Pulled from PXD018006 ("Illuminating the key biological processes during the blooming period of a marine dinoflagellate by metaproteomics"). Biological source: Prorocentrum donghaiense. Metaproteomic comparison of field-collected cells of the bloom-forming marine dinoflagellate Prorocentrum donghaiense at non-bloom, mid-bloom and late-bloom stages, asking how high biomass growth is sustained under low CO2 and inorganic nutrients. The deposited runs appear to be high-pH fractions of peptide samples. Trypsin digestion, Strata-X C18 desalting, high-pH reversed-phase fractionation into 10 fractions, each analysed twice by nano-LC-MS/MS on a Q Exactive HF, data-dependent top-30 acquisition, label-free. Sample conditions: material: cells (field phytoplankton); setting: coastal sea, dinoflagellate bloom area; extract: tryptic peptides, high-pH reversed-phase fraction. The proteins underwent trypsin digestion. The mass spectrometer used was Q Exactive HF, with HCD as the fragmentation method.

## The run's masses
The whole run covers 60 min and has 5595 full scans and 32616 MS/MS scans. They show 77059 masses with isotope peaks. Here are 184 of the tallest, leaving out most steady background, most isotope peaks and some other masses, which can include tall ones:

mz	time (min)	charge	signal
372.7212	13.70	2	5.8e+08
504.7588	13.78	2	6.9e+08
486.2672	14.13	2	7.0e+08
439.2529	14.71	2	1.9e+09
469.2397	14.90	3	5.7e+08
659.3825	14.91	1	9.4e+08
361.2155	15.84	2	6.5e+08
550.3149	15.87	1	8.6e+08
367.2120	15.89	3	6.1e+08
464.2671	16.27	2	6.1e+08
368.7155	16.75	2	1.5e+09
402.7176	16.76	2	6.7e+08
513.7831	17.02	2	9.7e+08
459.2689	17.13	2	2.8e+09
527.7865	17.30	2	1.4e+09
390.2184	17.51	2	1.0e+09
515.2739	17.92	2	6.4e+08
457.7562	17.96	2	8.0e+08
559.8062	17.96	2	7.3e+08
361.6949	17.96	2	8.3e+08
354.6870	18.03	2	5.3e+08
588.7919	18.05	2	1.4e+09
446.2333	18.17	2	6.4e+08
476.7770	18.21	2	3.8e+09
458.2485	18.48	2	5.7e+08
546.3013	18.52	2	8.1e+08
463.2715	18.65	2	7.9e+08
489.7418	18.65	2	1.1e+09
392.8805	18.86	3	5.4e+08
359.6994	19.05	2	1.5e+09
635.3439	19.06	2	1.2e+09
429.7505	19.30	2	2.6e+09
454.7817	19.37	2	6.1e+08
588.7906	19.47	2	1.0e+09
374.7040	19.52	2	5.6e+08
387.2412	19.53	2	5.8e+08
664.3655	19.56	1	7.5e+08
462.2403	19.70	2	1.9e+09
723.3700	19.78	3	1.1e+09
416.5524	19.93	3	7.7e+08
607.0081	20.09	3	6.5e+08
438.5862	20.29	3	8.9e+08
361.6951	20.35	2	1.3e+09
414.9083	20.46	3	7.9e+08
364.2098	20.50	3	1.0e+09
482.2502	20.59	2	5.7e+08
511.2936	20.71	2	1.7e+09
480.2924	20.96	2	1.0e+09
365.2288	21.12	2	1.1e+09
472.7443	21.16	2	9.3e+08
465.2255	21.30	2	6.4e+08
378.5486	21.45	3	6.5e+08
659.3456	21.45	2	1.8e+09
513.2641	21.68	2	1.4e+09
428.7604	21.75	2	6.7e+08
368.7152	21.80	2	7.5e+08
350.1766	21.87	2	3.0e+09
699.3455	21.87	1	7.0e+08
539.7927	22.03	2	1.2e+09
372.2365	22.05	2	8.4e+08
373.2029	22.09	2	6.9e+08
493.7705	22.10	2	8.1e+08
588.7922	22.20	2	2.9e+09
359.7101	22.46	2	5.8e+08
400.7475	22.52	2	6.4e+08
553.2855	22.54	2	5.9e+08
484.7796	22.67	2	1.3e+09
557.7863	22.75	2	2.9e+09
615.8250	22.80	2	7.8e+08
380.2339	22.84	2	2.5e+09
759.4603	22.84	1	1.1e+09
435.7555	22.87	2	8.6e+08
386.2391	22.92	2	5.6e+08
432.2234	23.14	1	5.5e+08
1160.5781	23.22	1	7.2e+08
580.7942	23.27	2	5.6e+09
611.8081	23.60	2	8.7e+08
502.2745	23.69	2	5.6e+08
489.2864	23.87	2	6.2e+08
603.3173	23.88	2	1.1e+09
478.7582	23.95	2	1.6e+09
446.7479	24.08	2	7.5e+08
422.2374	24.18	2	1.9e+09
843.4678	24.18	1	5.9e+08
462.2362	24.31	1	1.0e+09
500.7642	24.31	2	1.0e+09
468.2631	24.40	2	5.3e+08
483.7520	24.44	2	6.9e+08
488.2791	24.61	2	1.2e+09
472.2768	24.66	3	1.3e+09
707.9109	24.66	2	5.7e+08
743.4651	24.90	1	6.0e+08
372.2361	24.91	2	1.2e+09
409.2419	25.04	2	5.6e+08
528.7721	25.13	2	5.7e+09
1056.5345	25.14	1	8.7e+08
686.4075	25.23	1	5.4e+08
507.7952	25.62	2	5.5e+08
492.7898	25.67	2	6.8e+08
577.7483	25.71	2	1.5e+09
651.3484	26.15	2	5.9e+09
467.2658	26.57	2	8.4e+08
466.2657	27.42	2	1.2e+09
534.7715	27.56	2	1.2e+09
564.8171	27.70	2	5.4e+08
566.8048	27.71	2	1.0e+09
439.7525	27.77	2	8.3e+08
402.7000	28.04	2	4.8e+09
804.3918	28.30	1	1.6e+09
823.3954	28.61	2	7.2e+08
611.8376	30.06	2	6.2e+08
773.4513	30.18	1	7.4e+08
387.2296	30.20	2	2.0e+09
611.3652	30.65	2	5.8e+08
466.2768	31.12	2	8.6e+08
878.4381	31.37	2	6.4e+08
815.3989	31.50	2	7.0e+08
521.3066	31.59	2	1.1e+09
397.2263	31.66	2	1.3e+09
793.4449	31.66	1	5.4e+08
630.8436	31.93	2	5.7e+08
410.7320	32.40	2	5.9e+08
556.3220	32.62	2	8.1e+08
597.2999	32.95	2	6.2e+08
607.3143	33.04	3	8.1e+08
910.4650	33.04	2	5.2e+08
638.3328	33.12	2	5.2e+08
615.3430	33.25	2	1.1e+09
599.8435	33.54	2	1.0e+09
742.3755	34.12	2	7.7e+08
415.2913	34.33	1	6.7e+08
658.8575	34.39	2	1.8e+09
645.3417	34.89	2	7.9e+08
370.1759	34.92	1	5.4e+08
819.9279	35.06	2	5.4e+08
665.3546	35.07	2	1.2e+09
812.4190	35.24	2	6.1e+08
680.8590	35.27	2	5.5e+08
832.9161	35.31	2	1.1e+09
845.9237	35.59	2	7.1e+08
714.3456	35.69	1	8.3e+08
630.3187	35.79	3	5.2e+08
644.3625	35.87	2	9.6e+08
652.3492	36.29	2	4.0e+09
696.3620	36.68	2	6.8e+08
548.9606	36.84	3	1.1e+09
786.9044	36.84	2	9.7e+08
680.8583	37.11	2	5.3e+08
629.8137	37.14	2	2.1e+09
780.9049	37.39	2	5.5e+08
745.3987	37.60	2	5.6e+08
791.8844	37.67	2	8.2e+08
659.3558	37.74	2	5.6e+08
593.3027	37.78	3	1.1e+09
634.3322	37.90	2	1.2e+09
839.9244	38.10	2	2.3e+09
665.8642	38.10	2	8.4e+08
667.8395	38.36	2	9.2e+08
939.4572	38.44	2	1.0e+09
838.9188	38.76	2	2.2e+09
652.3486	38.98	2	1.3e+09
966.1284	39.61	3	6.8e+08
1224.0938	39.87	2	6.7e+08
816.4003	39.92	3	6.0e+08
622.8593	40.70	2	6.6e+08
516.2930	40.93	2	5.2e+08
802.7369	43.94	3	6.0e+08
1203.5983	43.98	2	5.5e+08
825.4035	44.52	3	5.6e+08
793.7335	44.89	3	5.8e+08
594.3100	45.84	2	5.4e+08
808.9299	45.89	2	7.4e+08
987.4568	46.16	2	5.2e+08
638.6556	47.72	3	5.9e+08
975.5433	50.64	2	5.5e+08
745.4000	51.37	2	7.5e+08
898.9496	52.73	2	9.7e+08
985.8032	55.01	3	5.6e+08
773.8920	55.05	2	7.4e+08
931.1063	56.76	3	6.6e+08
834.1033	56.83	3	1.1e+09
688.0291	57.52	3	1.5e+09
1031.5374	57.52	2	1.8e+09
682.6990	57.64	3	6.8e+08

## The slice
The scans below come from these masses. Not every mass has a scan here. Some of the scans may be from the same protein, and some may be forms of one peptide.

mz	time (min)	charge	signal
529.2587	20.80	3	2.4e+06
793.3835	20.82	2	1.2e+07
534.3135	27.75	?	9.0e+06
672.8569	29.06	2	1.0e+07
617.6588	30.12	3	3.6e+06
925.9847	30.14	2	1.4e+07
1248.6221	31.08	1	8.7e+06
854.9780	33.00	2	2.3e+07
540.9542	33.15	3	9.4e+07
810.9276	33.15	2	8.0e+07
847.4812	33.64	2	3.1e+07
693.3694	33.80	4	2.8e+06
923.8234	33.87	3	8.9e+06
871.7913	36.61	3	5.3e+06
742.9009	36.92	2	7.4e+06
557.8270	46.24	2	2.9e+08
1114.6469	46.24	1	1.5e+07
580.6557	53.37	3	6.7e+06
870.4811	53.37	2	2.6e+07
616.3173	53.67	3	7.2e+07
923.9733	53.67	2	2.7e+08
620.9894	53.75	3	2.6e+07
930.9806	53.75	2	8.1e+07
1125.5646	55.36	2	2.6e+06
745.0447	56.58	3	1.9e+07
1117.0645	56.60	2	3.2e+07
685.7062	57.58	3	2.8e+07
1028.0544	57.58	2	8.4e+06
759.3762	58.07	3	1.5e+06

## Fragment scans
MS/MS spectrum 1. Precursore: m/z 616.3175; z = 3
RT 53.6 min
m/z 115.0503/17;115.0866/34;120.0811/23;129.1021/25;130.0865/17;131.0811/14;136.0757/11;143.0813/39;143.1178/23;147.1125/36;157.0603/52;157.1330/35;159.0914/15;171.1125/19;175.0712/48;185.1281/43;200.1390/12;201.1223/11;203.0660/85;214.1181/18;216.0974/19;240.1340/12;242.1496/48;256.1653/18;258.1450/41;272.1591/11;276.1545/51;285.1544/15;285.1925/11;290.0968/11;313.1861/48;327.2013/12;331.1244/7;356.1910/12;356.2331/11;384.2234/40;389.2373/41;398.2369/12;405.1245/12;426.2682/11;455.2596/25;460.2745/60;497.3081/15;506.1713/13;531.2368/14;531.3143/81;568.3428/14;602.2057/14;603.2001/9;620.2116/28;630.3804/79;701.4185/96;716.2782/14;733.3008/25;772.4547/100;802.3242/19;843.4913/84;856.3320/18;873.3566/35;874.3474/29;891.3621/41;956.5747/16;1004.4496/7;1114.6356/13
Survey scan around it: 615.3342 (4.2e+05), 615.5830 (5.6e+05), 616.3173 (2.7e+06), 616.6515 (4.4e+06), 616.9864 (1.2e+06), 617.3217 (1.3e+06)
What each peak is:
ion	m/z
y1	147.1125
y2	276.1545
y3	389.2373
y4	460.2745
y5	531.3143
y6	630.3804
y7	701.4185
y8	772.4547
y9	843.4913
y10	956.5747
y12	1114.6356
b2	203.0660
b3	290.0968
b4	405.1245
b5	506.1713
b6	620.2116
b7	733.3008
b9	891.3621
b10	1004.4496
y1-18	129.1021
y1-17	130.0865
y2-18	258.1450
b6-18	602.2057
b7-17	716.2782
b8-18	802.3242
b9-18	873.3566
b9-17	874.3474
a2	175.0712
int AA-28	115.0866
int AA	143.0813
int AV-28	143.1178
int AI-28	157.1330
int AV	171.1125
int AI	185.1281
int IS	201.1223
int AAA	214.1181
int TN	216.0974
int AAV	242.1496
int AIA	256.1653
int ISA	272.1591
int AAAV	313.1861
int AIAA	327.2013
int DTN	331.1244
Best candidate: SDSDTNISAIAAAVAAIEK (prob. 99%)
Protein: Uncharacterized protein (PCOR1329_LOCUS36283, A0ABN9T7B2, Prorocentrum cordatum)

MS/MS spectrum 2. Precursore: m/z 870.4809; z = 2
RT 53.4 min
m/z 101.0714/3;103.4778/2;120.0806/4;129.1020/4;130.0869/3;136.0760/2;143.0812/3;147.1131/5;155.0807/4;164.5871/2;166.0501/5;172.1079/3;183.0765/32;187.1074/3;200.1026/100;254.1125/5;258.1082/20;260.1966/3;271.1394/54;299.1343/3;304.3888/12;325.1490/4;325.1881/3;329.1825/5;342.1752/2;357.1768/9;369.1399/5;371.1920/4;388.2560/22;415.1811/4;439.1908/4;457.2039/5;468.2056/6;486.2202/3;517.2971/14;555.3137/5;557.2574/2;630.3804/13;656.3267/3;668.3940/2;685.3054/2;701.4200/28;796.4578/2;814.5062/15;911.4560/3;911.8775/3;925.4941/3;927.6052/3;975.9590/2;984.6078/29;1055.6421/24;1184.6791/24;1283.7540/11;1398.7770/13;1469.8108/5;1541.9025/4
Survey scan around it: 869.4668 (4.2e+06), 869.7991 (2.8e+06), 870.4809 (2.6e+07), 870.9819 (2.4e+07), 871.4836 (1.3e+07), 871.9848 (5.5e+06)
What each peak is: no ion series assigned
Best candidate: unknown

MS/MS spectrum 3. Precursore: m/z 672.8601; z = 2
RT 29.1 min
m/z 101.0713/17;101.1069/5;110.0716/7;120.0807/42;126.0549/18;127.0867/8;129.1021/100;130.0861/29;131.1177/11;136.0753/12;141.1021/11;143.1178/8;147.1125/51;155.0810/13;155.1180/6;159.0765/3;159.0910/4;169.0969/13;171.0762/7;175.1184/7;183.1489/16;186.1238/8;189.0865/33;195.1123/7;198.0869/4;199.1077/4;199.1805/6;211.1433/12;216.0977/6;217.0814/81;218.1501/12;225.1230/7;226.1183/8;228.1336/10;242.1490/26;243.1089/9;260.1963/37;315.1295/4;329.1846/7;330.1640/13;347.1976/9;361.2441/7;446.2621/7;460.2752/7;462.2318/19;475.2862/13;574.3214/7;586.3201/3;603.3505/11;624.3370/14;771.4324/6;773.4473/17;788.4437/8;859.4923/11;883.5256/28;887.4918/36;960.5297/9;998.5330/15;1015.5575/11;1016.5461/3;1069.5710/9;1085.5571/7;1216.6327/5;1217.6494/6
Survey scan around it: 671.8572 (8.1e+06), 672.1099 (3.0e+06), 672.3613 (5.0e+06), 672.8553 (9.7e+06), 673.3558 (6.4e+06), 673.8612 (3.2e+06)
What each peak is:
ion	m/z
y1	147.1125
y2	260.1963
y3	361.2441
y4	475.2862
y5	603.3505
y7	773.4473
y8	887.4918
y9	1015.5575
b2	217.0814
b3	330.1640
y1-18	129.1021
y1-17	130.0861
y5-17	586.3201
y6-17^2	329.1846
y9-17	998.5330
a2	189.0865
imm(Q)	101.0713
imm(K)	101.1069
Best candidate: SELQNVAQNTLK (prob. 99%)
Protein: 60S ribosomal protein L13 (PCOR1329_LOCUS23270, A0ABN9RSD9, Prorocentrum cordatum)
Likely co-fragmented peptide: KFADPIVQADIK (2+, m/z 672.88): y4 446.2621, b4 462.2318, y5 574.3214, y8 883.5256, b10 1085.5571

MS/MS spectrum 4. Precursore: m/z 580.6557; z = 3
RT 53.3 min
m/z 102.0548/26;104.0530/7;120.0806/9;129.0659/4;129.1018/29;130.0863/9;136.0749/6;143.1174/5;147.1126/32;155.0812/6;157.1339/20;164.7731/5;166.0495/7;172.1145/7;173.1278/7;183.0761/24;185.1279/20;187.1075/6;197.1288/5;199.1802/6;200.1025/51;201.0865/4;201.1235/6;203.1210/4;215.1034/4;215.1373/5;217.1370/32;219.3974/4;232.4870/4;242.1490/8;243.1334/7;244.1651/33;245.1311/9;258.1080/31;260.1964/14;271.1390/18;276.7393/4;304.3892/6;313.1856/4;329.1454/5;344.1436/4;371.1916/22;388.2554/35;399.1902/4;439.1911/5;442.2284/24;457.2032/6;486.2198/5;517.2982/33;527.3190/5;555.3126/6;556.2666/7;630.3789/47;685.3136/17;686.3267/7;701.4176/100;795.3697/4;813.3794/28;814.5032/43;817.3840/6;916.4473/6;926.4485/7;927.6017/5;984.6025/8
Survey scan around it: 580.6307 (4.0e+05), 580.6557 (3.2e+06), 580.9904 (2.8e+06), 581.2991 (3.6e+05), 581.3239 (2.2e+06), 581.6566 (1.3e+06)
What each peak is: no ion series assigned
Best candidate: unknown

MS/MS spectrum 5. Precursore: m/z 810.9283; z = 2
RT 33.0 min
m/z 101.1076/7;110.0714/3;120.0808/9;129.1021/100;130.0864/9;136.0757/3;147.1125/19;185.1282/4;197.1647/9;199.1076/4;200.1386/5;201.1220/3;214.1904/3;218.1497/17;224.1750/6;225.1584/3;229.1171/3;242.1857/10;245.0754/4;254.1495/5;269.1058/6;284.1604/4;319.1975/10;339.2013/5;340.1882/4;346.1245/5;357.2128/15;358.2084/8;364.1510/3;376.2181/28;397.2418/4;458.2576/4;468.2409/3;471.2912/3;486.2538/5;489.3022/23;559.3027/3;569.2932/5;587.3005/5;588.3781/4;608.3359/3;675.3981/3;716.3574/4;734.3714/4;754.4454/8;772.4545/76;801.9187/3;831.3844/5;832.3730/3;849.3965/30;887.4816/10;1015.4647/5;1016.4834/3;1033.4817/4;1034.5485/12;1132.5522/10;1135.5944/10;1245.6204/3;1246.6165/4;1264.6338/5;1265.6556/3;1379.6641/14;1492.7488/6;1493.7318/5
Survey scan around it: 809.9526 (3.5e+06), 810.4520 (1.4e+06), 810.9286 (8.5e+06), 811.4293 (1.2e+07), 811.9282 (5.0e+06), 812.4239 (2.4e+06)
What each peak is:
ion	m/z
y1	147.1125
y2	218.1497
y3	319.1975
y4	376.2181
y5	489.3022
y7	675.3981
y8	772.4545
y9	887.4816
y10	1034.5485
y11	1135.5944
y12	1264.6338
y13	1379.6641
y14	1492.7488
b2	242.1857
b3	357.2128
b4	486.2538
b5	587.3005
b6	734.3714
b7	849.3965
b9	1033.4817
b10	1132.5522
y1-18	129.1021
y1-17	130.0864
y2-18	200.1386
y2-17	201.1220
y4-18	358.2084
y5-18	471.2912
y8-18	754.4454
b2-18	224.1750
b2-17	225.1584
b3-18	339.2013
b3-17	340.1882
b4-18	468.2409
b5-18	569.2932
b6-18	716.3574
b7-18	831.3844
b7-17	832.3730
b9-18	1015.4647
a1	101.1076
a2	214.1904
a4	458.2576
precursor-18^2	801.9187
int LD	229.1171
int DE	245.0754
int PSV	284.1604
int DET	346.1245
int TFD	364.1510
int PSVL	397.2418
imm(F)	120.0808
Best candidate: KLDETFDPSVLGTAK (prob. 99%)
Protein: 60 kDa chaperonin (PCOR1329_LOCUS44708, A0ABN9U663, Prorocentrum cordatum)

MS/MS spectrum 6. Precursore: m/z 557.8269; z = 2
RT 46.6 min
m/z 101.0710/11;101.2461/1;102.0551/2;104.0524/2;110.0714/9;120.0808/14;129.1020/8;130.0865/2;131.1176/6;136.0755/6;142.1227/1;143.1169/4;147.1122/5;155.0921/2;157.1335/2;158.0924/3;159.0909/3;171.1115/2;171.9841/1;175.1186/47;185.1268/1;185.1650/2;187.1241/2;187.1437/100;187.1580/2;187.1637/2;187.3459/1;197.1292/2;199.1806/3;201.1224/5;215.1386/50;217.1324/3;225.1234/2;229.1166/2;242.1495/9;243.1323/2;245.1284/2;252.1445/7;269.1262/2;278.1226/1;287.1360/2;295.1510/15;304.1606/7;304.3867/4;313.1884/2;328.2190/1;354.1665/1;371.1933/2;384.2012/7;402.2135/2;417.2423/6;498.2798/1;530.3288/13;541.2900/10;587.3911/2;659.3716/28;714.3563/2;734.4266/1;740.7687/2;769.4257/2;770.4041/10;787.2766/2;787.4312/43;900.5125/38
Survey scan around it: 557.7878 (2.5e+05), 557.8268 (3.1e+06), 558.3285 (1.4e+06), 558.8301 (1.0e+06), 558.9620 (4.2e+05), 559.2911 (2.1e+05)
What each peak is:
ion	m/z
y1	175.1186
y2	304.1606
y3	417.2423
y4	530.3288
y5	659.3716
y6	787.4312
y7	900.5125
b2	215.1386
b3	328.2190
y1-17	158.0924
y2-17	287.1360
y6-18	769.4257
y6-17	770.4041
b2-18	197.1292
a2	187.1437
int EL-18	225.1234
int IQ	242.1495
int EL	243.1323
int IQE	371.1933
imm(Q)	101.0710
imm(E)	102.0551
Best candidate: TLIQELIER (prob. 99%)
Protein: Uncharacterized protein (PCOR1329_LOCUS43990, A0ABN9U020, Prorocentrum cordatum)

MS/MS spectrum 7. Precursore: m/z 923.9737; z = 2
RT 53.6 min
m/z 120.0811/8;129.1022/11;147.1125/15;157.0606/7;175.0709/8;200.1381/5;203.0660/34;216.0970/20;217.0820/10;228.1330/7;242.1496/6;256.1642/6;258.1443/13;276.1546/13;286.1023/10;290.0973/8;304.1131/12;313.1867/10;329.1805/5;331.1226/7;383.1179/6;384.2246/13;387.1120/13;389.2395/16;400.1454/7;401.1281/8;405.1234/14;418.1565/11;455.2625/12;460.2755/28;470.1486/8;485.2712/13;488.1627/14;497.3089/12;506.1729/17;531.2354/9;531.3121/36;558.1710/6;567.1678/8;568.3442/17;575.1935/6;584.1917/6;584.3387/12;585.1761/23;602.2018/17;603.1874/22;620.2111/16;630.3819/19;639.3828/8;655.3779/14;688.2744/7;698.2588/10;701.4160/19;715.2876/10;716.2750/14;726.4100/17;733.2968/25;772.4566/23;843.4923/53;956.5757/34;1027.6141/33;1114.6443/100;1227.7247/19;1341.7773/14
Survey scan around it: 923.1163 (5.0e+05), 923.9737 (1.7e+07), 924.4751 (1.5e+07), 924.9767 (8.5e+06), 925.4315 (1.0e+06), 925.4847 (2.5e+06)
Same neutral mass as scan 1, in a different charge state and at about the same time. Recurring here: that scan's y4, y5, y6, y7, y8, y9, y10 and y12.
What each peak is:
ion	m/z
y1	147.1125
y2	276.1546
y3	389.2395
y4	460.2755
y5	531.3121
y6	630.3819
y7	701.4160
y8	772.4566
y9	843.4923
y10	956.5757
y11	1027.6141
y12	1114.6443
y13	1227.7247
y14	1341.7773
b2	203.0660
b3	290.0973
b4	405.1234
b5	506.1729
b6	620.2111
b7	733.2968
y1-18	129.1022
y2-18	258.1443
b4-18	387.1120
b5-18	488.1627
b6-18	602.2018
b6-17	603.1874
b7-18	715.2876
b7-17	716.2750
a2	175.0709
int NI-28	200.1381
int TN	216.0970
int DT	217.0820
int NI	228.1330
int AAV	242.1496
int AIA	256.1642
int SDT-18	286.1023
int SDT	304.1131
int AAAV	313.1867
int TNI	329.1805
int DTN	331.1226
int SDTN	418.1565
Best candidate: SDSDTNISAIAAAVAAIEK (prob. 99%)
Protein: Uncharacterized protein (PCOR1329_LOCUS36283, A0ABN9T7B2, Prorocentrum cordatum)

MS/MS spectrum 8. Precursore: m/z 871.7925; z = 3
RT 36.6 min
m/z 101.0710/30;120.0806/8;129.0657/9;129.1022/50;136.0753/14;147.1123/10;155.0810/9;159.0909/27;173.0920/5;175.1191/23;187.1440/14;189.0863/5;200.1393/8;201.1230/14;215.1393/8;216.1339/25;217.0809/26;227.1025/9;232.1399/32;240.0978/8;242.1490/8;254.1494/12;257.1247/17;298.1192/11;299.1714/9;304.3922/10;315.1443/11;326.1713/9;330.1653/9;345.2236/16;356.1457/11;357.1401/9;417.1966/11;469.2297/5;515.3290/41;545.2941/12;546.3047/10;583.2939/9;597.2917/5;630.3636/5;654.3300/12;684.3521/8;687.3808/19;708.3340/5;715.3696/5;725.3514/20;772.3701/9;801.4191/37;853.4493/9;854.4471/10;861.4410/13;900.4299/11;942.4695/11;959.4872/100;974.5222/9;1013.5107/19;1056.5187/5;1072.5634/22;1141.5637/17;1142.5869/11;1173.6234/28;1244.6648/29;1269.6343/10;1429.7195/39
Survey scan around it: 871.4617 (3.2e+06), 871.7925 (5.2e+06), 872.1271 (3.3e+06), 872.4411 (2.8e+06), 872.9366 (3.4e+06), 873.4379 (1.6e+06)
What each peak is:
ion	m/z
y1	175.1191
y2	232.1399
y3	345.2236
y5	515.3290
y6	630.3636
y7	687.3808
y8	801.4191
y10	959.4872
y11	1072.5634
y12	1173.6234
y13	1244.6648
b2	217.0809
b3	330.1653
b4	417.1966
b5	545.2941
b8	900.4299
b9	1013.5107
b10	1141.5637
b11	1269.6343
y9-18	854.4471
y10-17	942.4695
a2	189.0863
int AT-18	155.0810
int AT	173.0920
int TI-28	187.1440
int IS	201.1230
int TI	215.1393
int SK	216.1339
int PE	227.1025
int IQ	242.1490
int QQ	257.1247
int QVA	299.1714
int PEE	356.1457
int PEEI	469.2297
imm(Q)	101.0710
Best candidate: TDISKPEEIQQVATISANGDAVIGR at M+1 (prob. 99%)
Protein: 60 kDa chaperonin (PCOR1329_LOCUS44708, A0ABN9U663, Prorocentrum cordatum)

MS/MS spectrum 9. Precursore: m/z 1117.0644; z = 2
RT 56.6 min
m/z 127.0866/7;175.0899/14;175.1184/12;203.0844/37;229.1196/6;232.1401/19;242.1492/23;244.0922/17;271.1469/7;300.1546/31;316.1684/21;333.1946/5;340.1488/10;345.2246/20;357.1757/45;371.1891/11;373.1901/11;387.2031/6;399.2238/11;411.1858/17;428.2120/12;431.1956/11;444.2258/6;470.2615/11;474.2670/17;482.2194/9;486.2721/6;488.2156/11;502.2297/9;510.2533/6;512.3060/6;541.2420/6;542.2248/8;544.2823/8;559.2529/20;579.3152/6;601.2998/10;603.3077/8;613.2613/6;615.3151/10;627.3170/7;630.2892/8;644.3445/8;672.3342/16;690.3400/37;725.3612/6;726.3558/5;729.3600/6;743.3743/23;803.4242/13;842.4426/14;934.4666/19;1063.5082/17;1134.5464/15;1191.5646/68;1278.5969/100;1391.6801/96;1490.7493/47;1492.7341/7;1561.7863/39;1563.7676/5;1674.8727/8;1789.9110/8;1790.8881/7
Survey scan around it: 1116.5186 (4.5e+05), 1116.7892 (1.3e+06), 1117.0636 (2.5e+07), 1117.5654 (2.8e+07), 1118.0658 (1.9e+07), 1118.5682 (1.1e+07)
What each peak is:
ion	m/z
y1	175.1184
y2	232.1401
y3	345.2246
y4	474.2670
y5	603.3077
y6	690.3400
y7	803.4242
y8	934.4666
y9	1063.5082
y10	1134.5464
y11	1191.5646
y12	1278.5969
y13	1391.6801
y14	1490.7493
y15	1561.7863
y16	1674.8727
y17	1789.9110
b2	203.0844
b3	316.1684
b4	444.2258
b5	559.2529
b6	672.3342
b7	743.3743
b8	842.4426
b5-18	541.2420
b5-17	542.2248
b7-18	725.3612
a2	175.0899
a6	644.3445
int DL	229.1196
int LQ	242.1492
int QD	244.0922
int DLA	300.1546
int LQD	357.1757
int MLQ	373.1901
int DLAV	399.2238
int QDLA	428.2120
int LQDL	470.2615
int MLQD	488.2156
Best candidate: AMLQDLAVLSGAEMISEELGR (prob. 99%)
Protein: 60 kDa chaperonin (PCOR1329_LOCUS44708, A0ABN9U663, Prorocentrum cordatum)

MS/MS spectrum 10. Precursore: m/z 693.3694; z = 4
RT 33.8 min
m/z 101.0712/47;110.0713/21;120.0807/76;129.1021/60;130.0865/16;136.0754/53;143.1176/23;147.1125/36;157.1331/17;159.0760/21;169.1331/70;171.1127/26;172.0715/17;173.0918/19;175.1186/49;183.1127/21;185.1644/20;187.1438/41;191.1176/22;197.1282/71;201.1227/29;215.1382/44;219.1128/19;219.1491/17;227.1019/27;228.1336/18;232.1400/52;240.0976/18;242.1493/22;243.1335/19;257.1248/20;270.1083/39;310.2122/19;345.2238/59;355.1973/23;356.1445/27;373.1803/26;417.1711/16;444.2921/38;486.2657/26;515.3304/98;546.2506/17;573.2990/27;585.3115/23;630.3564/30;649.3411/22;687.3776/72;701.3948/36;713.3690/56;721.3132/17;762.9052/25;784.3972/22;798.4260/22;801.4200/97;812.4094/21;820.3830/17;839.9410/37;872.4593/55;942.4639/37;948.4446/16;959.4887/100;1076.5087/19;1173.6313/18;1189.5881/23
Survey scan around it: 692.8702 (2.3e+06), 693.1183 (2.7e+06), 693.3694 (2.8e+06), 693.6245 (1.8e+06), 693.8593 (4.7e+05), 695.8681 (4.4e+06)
What each peak is:
ion	m/z
y1	175.1186
y2	232.1400
y3	345.2238
y4	444.2921
y5	515.3304
y6	630.3564
y7	687.3776
y8	801.4200
y9	872.4593
y10	959.4887
y12	1173.6313
b3	373.1803
b4	486.2657
b5	573.2990
b6	701.3948
b10^2	585.3115
b11^2	649.3411
b12^2	713.3690
b13^2	762.9052
b14^2	798.4260
y8-17	784.3972
y10-17	942.4639
b15-18^2	839.9410
int VA-28	143.1176
int SA	159.0760
int VA	171.1127
int NG	172.0715
int AT	173.0918
int IS-18	183.1127
int TI-28	187.1438
int TI-18	197.1282
int IS	201.1227
int TI	215.1382
int PE	227.1019
int QV	228.1336
int IQ	242.1493
int EI	243.1335
int QQ	257.1248
int KPE	355.1973
int PEE	356.1445
imm(Q)	101.0712
Best candidate: RTDISKPEEIQQVATISANGDAVIGR at M+2 (prob. 99%)
Protein: 60 kDa chaperonin (PCOR1329_LOCUS44708, A0ABN9U663, Prorocentrum cordatum)

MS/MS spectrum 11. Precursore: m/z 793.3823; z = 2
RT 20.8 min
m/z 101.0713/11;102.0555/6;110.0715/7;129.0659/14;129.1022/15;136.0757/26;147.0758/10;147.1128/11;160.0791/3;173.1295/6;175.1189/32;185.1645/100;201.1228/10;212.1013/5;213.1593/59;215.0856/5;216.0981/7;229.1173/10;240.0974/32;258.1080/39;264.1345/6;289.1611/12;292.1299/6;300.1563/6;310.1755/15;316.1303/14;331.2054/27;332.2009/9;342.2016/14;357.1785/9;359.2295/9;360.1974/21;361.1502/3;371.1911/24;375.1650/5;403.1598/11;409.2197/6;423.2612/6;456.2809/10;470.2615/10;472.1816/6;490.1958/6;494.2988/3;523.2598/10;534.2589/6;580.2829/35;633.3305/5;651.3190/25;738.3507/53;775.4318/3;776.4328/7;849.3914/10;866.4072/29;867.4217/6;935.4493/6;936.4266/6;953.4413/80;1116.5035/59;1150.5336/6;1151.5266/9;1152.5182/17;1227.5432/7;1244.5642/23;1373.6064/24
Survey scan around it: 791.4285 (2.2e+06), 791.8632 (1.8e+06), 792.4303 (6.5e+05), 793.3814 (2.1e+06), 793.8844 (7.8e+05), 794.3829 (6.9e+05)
What each peak is:
ion	m/z
y1	175.1189
y2	289.1611
y3	360.1974
y4	523.2598
y5	580.2829
y6	651.3190
y7	738.3507
y8	866.4072
y9	953.4413
y10	1116.5035
y11	1244.5642
y12	1373.6064
b2	213.1593
b3	342.2016
b4	470.2615
b8	935.4493
y11-17	1227.5432
a2	185.1645
int AG	129.0659
int VE-28	201.1228
int SQ	216.0981
int VE	229.1173
int EQ-18	240.0974
int EQ	258.1080
int QY-28	264.1345
int QY	292.1299
int VEQ	357.1785
imm(Q)	101.0713
imm(E)	102.0555
imm(Y)	136.0757
Best candidate: LVEQYSQSAGYANR (prob. 99%)
Protein: Phosphatase PP2A regulatory subunit A/Splicing factor 3B subunit 1-like HEAT repeat domain-containing protein (PCOR1329_LOCUS76331, A0ABN9XKF4, Prorocentrum cordatum)

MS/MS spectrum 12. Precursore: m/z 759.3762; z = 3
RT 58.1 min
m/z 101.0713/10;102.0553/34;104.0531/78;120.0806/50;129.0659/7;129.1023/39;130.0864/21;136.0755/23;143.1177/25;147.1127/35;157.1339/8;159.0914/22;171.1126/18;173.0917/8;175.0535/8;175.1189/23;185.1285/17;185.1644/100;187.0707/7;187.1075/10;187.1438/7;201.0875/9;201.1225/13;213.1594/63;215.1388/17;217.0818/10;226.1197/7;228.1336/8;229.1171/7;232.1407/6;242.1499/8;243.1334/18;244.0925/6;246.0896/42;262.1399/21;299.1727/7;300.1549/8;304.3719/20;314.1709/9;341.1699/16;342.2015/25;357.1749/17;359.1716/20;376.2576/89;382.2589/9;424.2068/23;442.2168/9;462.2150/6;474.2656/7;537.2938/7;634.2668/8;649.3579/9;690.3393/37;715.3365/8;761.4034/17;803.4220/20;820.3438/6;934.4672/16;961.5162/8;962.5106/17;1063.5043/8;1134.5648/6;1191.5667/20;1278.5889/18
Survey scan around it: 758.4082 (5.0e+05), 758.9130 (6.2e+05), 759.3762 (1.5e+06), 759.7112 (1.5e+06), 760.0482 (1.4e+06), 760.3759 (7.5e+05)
Compared with scan 9, this peptide measures about 42.99 Da heavier. Shared peaks include that scan's y4, y6, y7, y8, y9, y10, y11 and y12. Moved by the same mass: scan 9's b6 to 715.3365.
What each peak is:
ion	m/z
y1	175.1189
y2	232.1407
y4	474.2656
y6	690.3393
y7	803.4220
y8	934.4672
y9	1063.5043
y10	1134.5648
y11	1191.5667
y12	1278.5889
b2	246.0896
b3	359.1716
b6	715.3365
b3-18	341.1699
int DLA	300.1549
int LQD	357.1749
imm(Q)	101.0713
imm(E)	102.0553
imm(M)	104.0531
Best candidate: [Carbamyl]-AMLQDLAVLSGAEMISEELGR (prob. 85%)
Protein: 60 kDa chaperonin (PCOR1329_LOCUS44708, A0ABN9U663, Prorocentrum cordatum)

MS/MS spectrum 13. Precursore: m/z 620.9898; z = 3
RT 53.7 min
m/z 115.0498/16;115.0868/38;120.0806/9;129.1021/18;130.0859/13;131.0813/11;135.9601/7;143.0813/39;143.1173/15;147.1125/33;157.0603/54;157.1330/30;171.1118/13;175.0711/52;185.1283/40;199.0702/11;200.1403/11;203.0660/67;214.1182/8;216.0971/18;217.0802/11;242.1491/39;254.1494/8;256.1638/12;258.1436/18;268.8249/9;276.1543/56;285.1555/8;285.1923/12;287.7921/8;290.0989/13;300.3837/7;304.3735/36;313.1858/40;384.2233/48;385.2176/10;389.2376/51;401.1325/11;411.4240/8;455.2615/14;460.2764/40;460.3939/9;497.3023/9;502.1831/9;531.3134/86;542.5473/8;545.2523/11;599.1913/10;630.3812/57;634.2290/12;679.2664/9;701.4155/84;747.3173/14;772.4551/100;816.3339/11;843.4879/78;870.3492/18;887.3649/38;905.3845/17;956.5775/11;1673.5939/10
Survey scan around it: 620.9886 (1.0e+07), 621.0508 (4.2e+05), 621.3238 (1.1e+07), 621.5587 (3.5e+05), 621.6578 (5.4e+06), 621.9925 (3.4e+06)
What each peak is: no ion series assigned
Best candidate: no confident match

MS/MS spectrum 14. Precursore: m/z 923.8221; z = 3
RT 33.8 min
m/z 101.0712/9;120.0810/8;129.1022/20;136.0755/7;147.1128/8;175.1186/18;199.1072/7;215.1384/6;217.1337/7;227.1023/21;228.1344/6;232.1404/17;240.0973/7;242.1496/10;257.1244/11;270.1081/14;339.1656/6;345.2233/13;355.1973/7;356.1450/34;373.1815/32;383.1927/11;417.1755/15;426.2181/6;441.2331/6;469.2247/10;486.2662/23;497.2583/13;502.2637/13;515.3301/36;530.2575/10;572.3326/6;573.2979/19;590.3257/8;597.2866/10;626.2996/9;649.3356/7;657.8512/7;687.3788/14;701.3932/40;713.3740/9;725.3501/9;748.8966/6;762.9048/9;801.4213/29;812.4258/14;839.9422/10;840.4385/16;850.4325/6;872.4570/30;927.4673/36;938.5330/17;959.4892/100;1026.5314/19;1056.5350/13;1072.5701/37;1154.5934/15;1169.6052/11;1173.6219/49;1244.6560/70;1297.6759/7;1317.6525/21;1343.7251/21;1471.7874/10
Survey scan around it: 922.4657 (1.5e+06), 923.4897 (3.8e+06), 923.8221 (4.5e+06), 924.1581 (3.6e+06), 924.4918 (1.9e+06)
What each peak is:
ion	m/z
y1	175.1186
y2	232.1404
y3	345.2233
y5	515.3301
y7	687.3788
y8	801.4213
y9	872.4570
y10	959.4892
y11	1072.5701
y12	1173.6219
y13	1244.6560
y14	1343.7251
y15	1471.7874
b3	373.1815
b4	486.2662
b5	573.2979
b6	701.3932
b9	1056.5350
b10	1169.6052
b11	1297.6759
b11^2	649.3356
b12^2	713.3740
b13^2	762.9048
b15-18^2	839.9422
b15-17^2	840.4385
int PE-28	199.1072
int TI	215.1384
int PE	227.1023
int QV	228.1344
int IQ	242.1496
int QQ	257.1244
int KPE	355.1973
int PEE	356.1450
int PEEIQ	597.2866
int PEEIQQ	725.3501
imm(Q)	101.0712
Best candidate: RTDISKPEEIQQVATISANGDAVIGR at M+1 (prob. 99%)
Protein: 60 kDa chaperonin (PCOR1329_LOCUS44708, A0ABN9U663, Prorocentrum cordatum)

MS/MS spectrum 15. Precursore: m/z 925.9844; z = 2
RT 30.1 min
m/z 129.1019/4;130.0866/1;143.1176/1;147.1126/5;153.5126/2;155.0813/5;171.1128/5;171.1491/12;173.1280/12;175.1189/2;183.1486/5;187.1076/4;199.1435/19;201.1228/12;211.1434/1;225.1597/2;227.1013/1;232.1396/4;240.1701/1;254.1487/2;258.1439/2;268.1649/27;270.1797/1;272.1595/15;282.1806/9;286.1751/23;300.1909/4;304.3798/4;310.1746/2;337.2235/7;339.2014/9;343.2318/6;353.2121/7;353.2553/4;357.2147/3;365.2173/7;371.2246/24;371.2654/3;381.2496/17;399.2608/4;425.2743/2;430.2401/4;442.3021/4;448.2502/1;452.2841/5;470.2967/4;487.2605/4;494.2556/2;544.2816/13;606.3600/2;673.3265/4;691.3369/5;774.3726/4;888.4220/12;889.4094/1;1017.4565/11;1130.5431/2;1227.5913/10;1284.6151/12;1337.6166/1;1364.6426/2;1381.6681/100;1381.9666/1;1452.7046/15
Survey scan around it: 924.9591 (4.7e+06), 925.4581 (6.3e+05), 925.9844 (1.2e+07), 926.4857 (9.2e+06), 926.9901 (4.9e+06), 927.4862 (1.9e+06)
What each peak is:
ion	m/z
y1	175.1189
y2	232.1396
y4	430.2401
y5	487.2605
y6	544.2816
y7	673.3265
y8	774.3726
y9	888.4220
y10	1017.4565
y11	1130.5431
y12	1227.5913
y13	1284.6151
y14	1381.6681
y14^2	691.3369
y15	1452.7046
b2	199.1435
b3	286.1751
b4	399.2608
b5	470.2967
y14-17	1364.6426
b3-18	268.1649
b4-18	381.2496
b5-18	452.2841
b7-18	606.3600
a2	171.1491
a4	371.2654
a5	442.3021
int PG	155.0813
int SI-28	173.1280
int PI-28	183.1486
int VS	187.1076
int SI	201.1228
int PI	211.1434
int SIA-18	254.1487
int SIA	272.1595
int IAP	282.1806
int VSI	300.1909
int IAPG	339.2014
int PGPI	365.2173
Best candidate: VVSIAPGPIENTEGGPTGR (prob. 99%)
Protein: 2,4-dienoyl-CoA reductase [(3E)-enoyl-CoA-producing] (PCOR1329_LOCUS2219, A0ABN9PIA0, Prorocentrum cordatum)

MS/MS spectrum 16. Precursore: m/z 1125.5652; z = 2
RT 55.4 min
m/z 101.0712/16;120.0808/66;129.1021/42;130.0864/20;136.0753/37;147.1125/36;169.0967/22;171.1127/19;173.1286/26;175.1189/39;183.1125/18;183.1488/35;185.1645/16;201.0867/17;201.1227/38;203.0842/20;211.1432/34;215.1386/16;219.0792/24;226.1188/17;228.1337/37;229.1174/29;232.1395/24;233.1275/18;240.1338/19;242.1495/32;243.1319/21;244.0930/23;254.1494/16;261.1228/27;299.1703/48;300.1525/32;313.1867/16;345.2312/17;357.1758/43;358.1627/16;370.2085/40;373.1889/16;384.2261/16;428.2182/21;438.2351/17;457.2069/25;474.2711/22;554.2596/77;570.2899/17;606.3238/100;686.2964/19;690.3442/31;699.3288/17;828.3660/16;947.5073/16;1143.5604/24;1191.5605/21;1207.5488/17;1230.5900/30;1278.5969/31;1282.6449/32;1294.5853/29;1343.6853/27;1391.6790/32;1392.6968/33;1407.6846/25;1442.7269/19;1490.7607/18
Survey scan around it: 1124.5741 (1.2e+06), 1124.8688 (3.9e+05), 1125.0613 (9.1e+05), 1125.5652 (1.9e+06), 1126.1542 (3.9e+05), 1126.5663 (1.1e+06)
What each peak is:
ion	m/z
y1	175.1189
y2	232.1395
y3	345.2312
y4	474.2711
y6	690.3442
y11	1191.5605
y12	1278.5969
y13	1391.6790
y14	1490.7607
b2	219.0792
imm(Q)	101.0712
Best candidate: AM[Oxidation]LQDLAVLSGAEMISEELGR at M+1 (prob. 80%)
Protein: 60 kDa chaperonin (PCOR1329_LOCUS44708, A0ABN9U663, Prorocentrum cordatum), if the peptide is right

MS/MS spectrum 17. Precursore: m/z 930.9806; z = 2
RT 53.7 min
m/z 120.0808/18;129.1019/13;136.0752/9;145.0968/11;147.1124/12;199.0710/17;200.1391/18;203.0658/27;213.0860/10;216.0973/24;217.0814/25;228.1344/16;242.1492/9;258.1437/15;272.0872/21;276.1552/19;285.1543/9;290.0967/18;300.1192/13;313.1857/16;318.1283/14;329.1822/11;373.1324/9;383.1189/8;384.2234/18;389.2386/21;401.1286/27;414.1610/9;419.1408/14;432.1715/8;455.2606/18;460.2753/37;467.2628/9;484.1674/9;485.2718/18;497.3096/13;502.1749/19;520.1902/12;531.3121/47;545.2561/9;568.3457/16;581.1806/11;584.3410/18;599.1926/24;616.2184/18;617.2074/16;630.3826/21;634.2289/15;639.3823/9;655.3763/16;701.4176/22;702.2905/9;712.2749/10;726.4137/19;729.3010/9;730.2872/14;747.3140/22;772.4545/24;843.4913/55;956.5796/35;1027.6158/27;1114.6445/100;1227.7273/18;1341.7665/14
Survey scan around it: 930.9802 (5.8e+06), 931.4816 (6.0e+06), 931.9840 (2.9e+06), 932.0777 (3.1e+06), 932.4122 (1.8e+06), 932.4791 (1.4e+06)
What each peak is: no ion series assigned
Best candidate: unknown

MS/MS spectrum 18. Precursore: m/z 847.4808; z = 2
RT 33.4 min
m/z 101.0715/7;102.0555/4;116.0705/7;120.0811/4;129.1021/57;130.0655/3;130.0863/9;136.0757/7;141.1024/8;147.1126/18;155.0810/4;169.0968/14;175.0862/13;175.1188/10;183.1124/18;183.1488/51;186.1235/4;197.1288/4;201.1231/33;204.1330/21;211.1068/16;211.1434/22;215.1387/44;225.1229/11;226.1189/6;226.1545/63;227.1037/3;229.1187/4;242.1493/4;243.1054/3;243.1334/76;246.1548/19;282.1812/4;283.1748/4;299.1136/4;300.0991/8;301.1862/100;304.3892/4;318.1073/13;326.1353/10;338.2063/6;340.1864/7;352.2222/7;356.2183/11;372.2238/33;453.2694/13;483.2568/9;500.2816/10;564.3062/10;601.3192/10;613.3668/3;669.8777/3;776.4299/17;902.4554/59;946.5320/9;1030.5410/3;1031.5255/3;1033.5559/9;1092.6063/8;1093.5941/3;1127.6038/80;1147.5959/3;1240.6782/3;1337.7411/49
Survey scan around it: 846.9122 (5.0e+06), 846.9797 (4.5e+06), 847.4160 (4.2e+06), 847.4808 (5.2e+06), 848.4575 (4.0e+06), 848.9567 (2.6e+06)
What each peak is:
ion	m/z
y1	175.1188
y2	246.1548
y8	902.4554
y9	1030.5410
y10	1127.6038
y10^2	564.3062
y11	1240.6782
y12	1337.7411
b2	243.1334
b3	356.2183
b4	453.2694
b2-18	225.1229
b3-18	338.2063
a1	102.0555
a2	215.1387
Best candidate: EIIPIPKPSTEIEAR at M+1 (prob. 60%); EIIPIPKPSTELEAR at M+1 (prob. 35%)
The I/L forms fit the peaks equally well.
Protein: 60S ribosomal protein L13 (PCOR1329_LOCUS23270, A0ABN9RSD9, Prorocentrum cordatum)

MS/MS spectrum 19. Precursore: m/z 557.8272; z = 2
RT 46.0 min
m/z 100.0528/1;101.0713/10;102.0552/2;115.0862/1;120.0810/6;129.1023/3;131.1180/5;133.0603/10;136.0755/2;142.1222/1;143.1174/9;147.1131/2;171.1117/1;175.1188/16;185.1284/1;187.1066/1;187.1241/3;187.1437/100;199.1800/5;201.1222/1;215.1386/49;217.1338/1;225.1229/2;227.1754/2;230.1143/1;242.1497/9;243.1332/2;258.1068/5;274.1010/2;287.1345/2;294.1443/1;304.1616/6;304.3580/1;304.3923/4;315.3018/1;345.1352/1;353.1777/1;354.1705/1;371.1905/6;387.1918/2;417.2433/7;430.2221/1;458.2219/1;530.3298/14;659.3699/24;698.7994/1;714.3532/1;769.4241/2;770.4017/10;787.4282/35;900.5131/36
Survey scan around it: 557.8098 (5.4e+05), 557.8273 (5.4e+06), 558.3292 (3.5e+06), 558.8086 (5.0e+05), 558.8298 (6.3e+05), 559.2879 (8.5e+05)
Same precursor as scan 6. Recurring here: scan 6's b2, y1, y2, y3, y4, y5, y6 and y7.
What each peak is:
ion	m/z
y1	175.1188
y2	304.1616
y3	417.2433
y4	530.3298
y5	659.3699
y6	787.4282
y7	900.5131
b2	215.1386
y2-17	287.1345
y6-18	769.4241
y6-17	770.4017
a2	187.1437
int LI-28	199.1800
int EL-18	225.1229
int LI	227.1754
int QE-28	230.1143
int IQ	242.1497
int EL	243.1332
int QE	258.1068
int IQE	371.1905
imm(Q)	101.0713
imm(E)	102.0552
Best candidate: TLIQELIER (prob. 99%)
Protein: Uncharacterized protein (PCOR1329_LOCUS43990, A0ABN9U020, Prorocentrum cordatum)

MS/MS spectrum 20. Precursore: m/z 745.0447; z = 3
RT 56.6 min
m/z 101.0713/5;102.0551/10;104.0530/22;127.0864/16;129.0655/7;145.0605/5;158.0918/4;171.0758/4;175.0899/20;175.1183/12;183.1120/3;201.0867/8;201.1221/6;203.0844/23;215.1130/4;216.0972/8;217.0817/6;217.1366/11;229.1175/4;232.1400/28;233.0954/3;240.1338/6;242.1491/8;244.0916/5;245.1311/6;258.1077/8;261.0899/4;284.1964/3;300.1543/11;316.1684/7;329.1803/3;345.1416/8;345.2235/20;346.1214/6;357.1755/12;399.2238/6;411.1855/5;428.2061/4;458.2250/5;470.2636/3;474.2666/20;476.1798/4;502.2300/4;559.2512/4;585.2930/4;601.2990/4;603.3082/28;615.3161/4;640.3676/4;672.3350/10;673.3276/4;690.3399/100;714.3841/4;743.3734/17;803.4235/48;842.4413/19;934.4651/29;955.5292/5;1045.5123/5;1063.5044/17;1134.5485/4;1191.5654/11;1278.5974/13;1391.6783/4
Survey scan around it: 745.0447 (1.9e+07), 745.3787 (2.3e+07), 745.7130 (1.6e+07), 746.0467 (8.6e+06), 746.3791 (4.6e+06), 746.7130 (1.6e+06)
Same neutral mass as scan 9, at another charge and at about the same time. The peaks in common include scan 9's y6, y7, y8, y9, y10, y11, y12 and y13.
What each peak is:
ion	m/z
y1	175.1183
y2	232.1400
y3	345.2235
y4	474.2666
y5	603.3082
y6	690.3399
y7	803.4235
y8	934.4651
y9	1063.5044
y10	1134.5485
y11	1191.5654
y12	1278.5974
y13	1391.6783
b2	203.0844
b3	316.1684
b5	559.2512
b6	672.3350
b7	743.3734
b8	842.4413
b9	955.5292
y1-17	158.0918
y2-17	215.1130
y5-18	585.2930
a2	175.0899
int GA	129.0655
int SG	145.0605
int LS-18	183.1120
int AE	201.0867
int LS	201.1221
int SGA	216.0972
int SE	217.0817
int ML-28	217.1366
int DL	229.1175
int EM-28	233.0954
int LQ	242.1491
int QD	244.0916
int ML	245.1311
int GAE	258.1077
int EM	261.0899
int LAV	284.1964
int DLA	300.1543
int LSGA	329.1803
int SGAE	345.1416
int SEE	346.1214
int LQD	357.1755
int DLAV	399.2238
imm(Q)	101.0713
imm(E)	102.0551
imm(M)	104.0530
Best candidate: AMLQDLAVLSGAEMISEELGR (prob. 99%)
Protein: 60 kDa chaperonin (PCOR1329_LOCUS44708, A0ABN9U663, Prorocentrum cordatum)

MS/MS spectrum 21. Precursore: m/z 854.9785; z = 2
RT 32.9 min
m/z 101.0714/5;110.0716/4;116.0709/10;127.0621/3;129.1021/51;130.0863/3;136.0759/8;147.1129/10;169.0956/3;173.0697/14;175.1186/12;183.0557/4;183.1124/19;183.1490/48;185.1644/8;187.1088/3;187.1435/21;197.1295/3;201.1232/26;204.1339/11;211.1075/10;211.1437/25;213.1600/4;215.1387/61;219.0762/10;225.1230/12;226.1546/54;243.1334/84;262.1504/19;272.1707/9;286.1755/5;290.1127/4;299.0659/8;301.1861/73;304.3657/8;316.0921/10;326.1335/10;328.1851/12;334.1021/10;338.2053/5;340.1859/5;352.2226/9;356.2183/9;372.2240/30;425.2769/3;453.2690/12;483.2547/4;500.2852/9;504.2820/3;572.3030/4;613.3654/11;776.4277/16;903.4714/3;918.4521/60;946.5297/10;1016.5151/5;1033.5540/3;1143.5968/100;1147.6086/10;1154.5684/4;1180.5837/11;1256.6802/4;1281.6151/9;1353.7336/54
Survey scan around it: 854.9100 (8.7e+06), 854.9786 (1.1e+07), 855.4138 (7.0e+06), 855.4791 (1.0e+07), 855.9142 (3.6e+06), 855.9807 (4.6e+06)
What each peak is:
ion	m/z
y1	175.1186
y2	262.1504
y4	504.2820
y8	918.4521
y10	1143.5968
y10^2	572.3030
y11	1256.6802
y12	1353.7336
b2	243.1334
b3	356.2183
b4	453.2690
b2-18	225.1230
b3-18	338.2053
a2	215.1387
a4	425.2769
int IP-28	183.1490
int IP	211.1437
int PK	226.1546
Best candidate: EIIPIPKPSTEIESR (prob. 50%); EIIPIPKPSTELESR (prob. 50%)
The I/L forms fit the peaks equally well.
Protein: a variant or close relative of 60S ribosomal protein L13 (PCOR1329_LOCUS23270, A0ABN9RSD9, Prorocentrum cordatum)

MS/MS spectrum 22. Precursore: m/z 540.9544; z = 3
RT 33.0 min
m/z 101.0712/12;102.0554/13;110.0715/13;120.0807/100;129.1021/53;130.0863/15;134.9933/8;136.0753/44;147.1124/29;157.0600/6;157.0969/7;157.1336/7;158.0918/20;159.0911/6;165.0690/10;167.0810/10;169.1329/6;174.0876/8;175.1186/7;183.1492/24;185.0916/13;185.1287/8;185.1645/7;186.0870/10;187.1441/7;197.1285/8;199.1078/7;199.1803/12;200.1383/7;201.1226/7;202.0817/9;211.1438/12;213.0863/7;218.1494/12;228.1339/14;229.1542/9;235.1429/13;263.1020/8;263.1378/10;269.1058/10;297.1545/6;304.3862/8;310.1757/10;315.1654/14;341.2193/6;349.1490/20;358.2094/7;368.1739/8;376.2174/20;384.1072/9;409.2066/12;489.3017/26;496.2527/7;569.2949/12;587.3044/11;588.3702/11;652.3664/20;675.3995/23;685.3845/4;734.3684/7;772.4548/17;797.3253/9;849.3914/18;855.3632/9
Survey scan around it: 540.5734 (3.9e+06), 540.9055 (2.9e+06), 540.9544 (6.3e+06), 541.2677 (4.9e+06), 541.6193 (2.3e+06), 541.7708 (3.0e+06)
Same neutral mass as scan 5, in a different charge state and at about the same time. Recurring here: scan 5's b6, b7, y1, y2, y4, y5, y7 and y8.
What each peak is:
ion	m/z
y1	147.1124
y2	218.1494
y4	376.2174
y5	489.3017
y6	588.3702
y7	675.3995
y8	772.4548
b5	587.3044
b6	734.3684
b7	849.3914
y1-18	129.1021
y1-17	130.0863
y2-18	200.1383
y2-17	201.1226
y4-18	358.2094
b5-18	569.2949
imm(E)	102.0554
imm(F)	120.0807
Best candidate: KLDETFDPSVLGTAK (prob. 99%)
Protein: 60 kDa chaperonin (PCOR1329_LOCUS44708, A0ABN9U663, Prorocentrum cordatum)

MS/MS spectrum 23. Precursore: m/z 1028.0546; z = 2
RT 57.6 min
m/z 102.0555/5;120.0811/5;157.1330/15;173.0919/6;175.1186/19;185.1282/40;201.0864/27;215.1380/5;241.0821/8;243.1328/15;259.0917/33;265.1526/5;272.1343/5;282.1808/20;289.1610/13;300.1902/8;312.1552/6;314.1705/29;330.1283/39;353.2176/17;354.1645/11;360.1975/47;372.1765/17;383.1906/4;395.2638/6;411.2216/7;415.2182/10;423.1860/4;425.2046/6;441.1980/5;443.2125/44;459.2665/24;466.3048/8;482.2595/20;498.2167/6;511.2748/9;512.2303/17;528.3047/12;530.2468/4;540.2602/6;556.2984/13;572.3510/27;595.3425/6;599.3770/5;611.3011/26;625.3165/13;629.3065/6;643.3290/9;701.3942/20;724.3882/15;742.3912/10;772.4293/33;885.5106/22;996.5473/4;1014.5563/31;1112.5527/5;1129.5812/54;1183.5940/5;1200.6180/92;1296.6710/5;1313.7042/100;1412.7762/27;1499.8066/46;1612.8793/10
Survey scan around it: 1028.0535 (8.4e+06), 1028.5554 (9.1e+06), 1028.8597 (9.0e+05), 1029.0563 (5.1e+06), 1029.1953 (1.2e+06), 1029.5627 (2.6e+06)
What each peak is:
ion	m/z
y1	175.1186
y2	289.1610
y3	360.1975
y4	459.2665
y5	572.3510
y6	701.3942
y7	772.4293
y8	885.5106
y9	1014.5563
y10	1129.5812
y11	1200.6180
y12	1313.7042
y13	1412.7762
y14	1499.8066
y15	1612.8793
b2	185.1282
b3	314.1705
b4	443.2125
b5	556.2984
b6	643.3290
b7	742.3912
y2-17	272.1343
y9-18	996.5473
y10-17	1112.5527
y11-17	1183.5940
y12-17	1296.6710
b4-18	425.2046
b6-18	625.3165
b7-18	724.3882
a2	157.1330
a4	415.2182
a5	528.3047
int AE-28	173.0919
int AE	201.0864
int EL-28	215.1380
int EE-18	241.0821
int EL	243.1328
int EE	259.0917
int LSV-18	282.1808
int LSV	300.1902
int AEE	330.1283
int EEL-18	354.1645
int EEL	372.1765
imm(E)	102.0555
Best candidate: LAEELSVLADEIAELVANR (prob. 99%)
Protein: Uncharacterized protein (PCOR1329_LOCUS43990, A0ABN9U020, Prorocentrum cordatum)

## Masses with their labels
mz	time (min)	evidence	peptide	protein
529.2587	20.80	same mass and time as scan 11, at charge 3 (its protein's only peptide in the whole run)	LVEQYSQSAGYANR	Phosphatase PP2A regulatory subunit A/Splicing factor 3B subunit 1-like HEAT repeat domain-containing protein (A0ABN9XKF4) (rests on one peptide)
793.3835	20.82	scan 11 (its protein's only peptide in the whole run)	LVEQYSQSAGYANR	Phosphatase PP2A regulatory subunit A/Splicing factor 3B subunit 1-like HEAT repeat domain-containing protein (A0ABN9XKF4) (rests on one peptide)
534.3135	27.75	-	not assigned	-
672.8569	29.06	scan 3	SELQNVAQNTLK	60S ribosomal protein L13 (A0ABN9RSD9)
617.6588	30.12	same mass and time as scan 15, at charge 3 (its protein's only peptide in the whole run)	VVSIAPGPIENTEGGPTGR	2,4-dienoyl-CoA reductase [(3E)-enoyl-CoA-producing] (A0ABN9PIA0) (rests on one peptide)
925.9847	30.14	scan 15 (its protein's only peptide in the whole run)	VVSIAPGPIENTEGGPTGR	2,4-dienoyl-CoA reductase [(3E)-enoyl-CoA-producing] (A0ABN9PIA0) (rests on one peptide)
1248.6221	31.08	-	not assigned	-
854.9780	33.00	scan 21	EIIPIPKPSTEIESR (I or L uncertain)	a variant or close relative of 60S ribosomal protein L13 (A0ABN9RSD9)
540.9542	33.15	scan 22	KLDETFDPSVLGTAK	60 kDa chaperonin (A0ABN9U663)
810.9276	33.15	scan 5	KLDETFDPSVLGTAK	60 kDa chaperonin (A0ABN9U663)
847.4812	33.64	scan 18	EIIPIPKPSTEIEAR at M+1 (I or L uncertain)	60S ribosomal protein L13 (A0ABN9RSD9)
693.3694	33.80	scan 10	RTDISKPEEIQQVATISANGDAVIGR at M+2	60 kDa chaperonin (A0ABN9U663)
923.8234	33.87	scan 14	RTDISKPEEIQQVATISANGDAVIGR at M+1	60 kDa chaperonin (A0ABN9U663)
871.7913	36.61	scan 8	TDISKPEEIQQVATISANGDAVIGR at M+1	60 kDa chaperonin (A0ABN9U663)
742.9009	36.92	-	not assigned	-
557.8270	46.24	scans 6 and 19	TLIQELIER	Uncharacterized protein (A0ABN9U020)
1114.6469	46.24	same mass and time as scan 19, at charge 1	TLIQELIER	Uncharacterized protein (A0ABN9U020)
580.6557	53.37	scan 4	not assigned	-
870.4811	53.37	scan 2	not assigned	-
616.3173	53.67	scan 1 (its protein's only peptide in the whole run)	SDSDTNISAIAAAVAAIEK	Uncharacterized protein (A0ABN9T7B2) (rests on one peptide)
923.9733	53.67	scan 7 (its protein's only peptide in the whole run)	SDSDTNISAIAAAVAAIEK	Uncharacterized protein (A0ABN9T7B2) (rests on one peptide)
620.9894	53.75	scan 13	not assigned	-
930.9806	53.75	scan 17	not assigned	-
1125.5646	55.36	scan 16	AM[Oxidation]LQDLAVLSGAEMISEELGR at M+1 (uncertain)	60 kDa chaperonin (A0ABN9U663), if the peptide is right
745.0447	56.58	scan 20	AMLQDLAVLSGAEMISEELGR	60 kDa chaperonin (A0ABN9U663)
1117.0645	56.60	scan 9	AMLQDLAVLSGAEMISEELGR	60 kDa chaperonin (A0ABN9U663)
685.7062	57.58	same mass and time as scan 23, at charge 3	LAEELSVLADEIAELVANR	Uncharacterized protein (A0ABN9U020)
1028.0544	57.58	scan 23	LAEELSVLADEIAELVANR	Uncharacterized protein (A0ABN9U020)
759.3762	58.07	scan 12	[Carbamyl]-AMLQDLAVLSGAEMISEELGR	60 kDa chaperonin (A0ABN9U663)

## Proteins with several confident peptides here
- Scans 3, 18 and 21: 3 peptides of 60S ribosomal protein L13 (PCOR1329_LOCUS23270, A0ABN9RSD9, Prorocentrum cordatum) or of its close relatives.
- Scans 5, 8, 9, 10, 12, 14, 20 and 22: 4 peptides of 60 kDa chaperonin (PCOR1329_LOCUS44708, A0ABN9U663, Prorocentrum cordatum). These scans cover residues 25-50 and 177-212 of its 452 residues. Scan 16 may belong here too.
- Scans 6, 19 and 23: 2 peptides of Uncharacterized protein (PCOR1329_LOCUS43990, A0ABN9U020, Prorocentrum cordatum). These scans cover residues 516-524 and 574-592 of its 803 residues.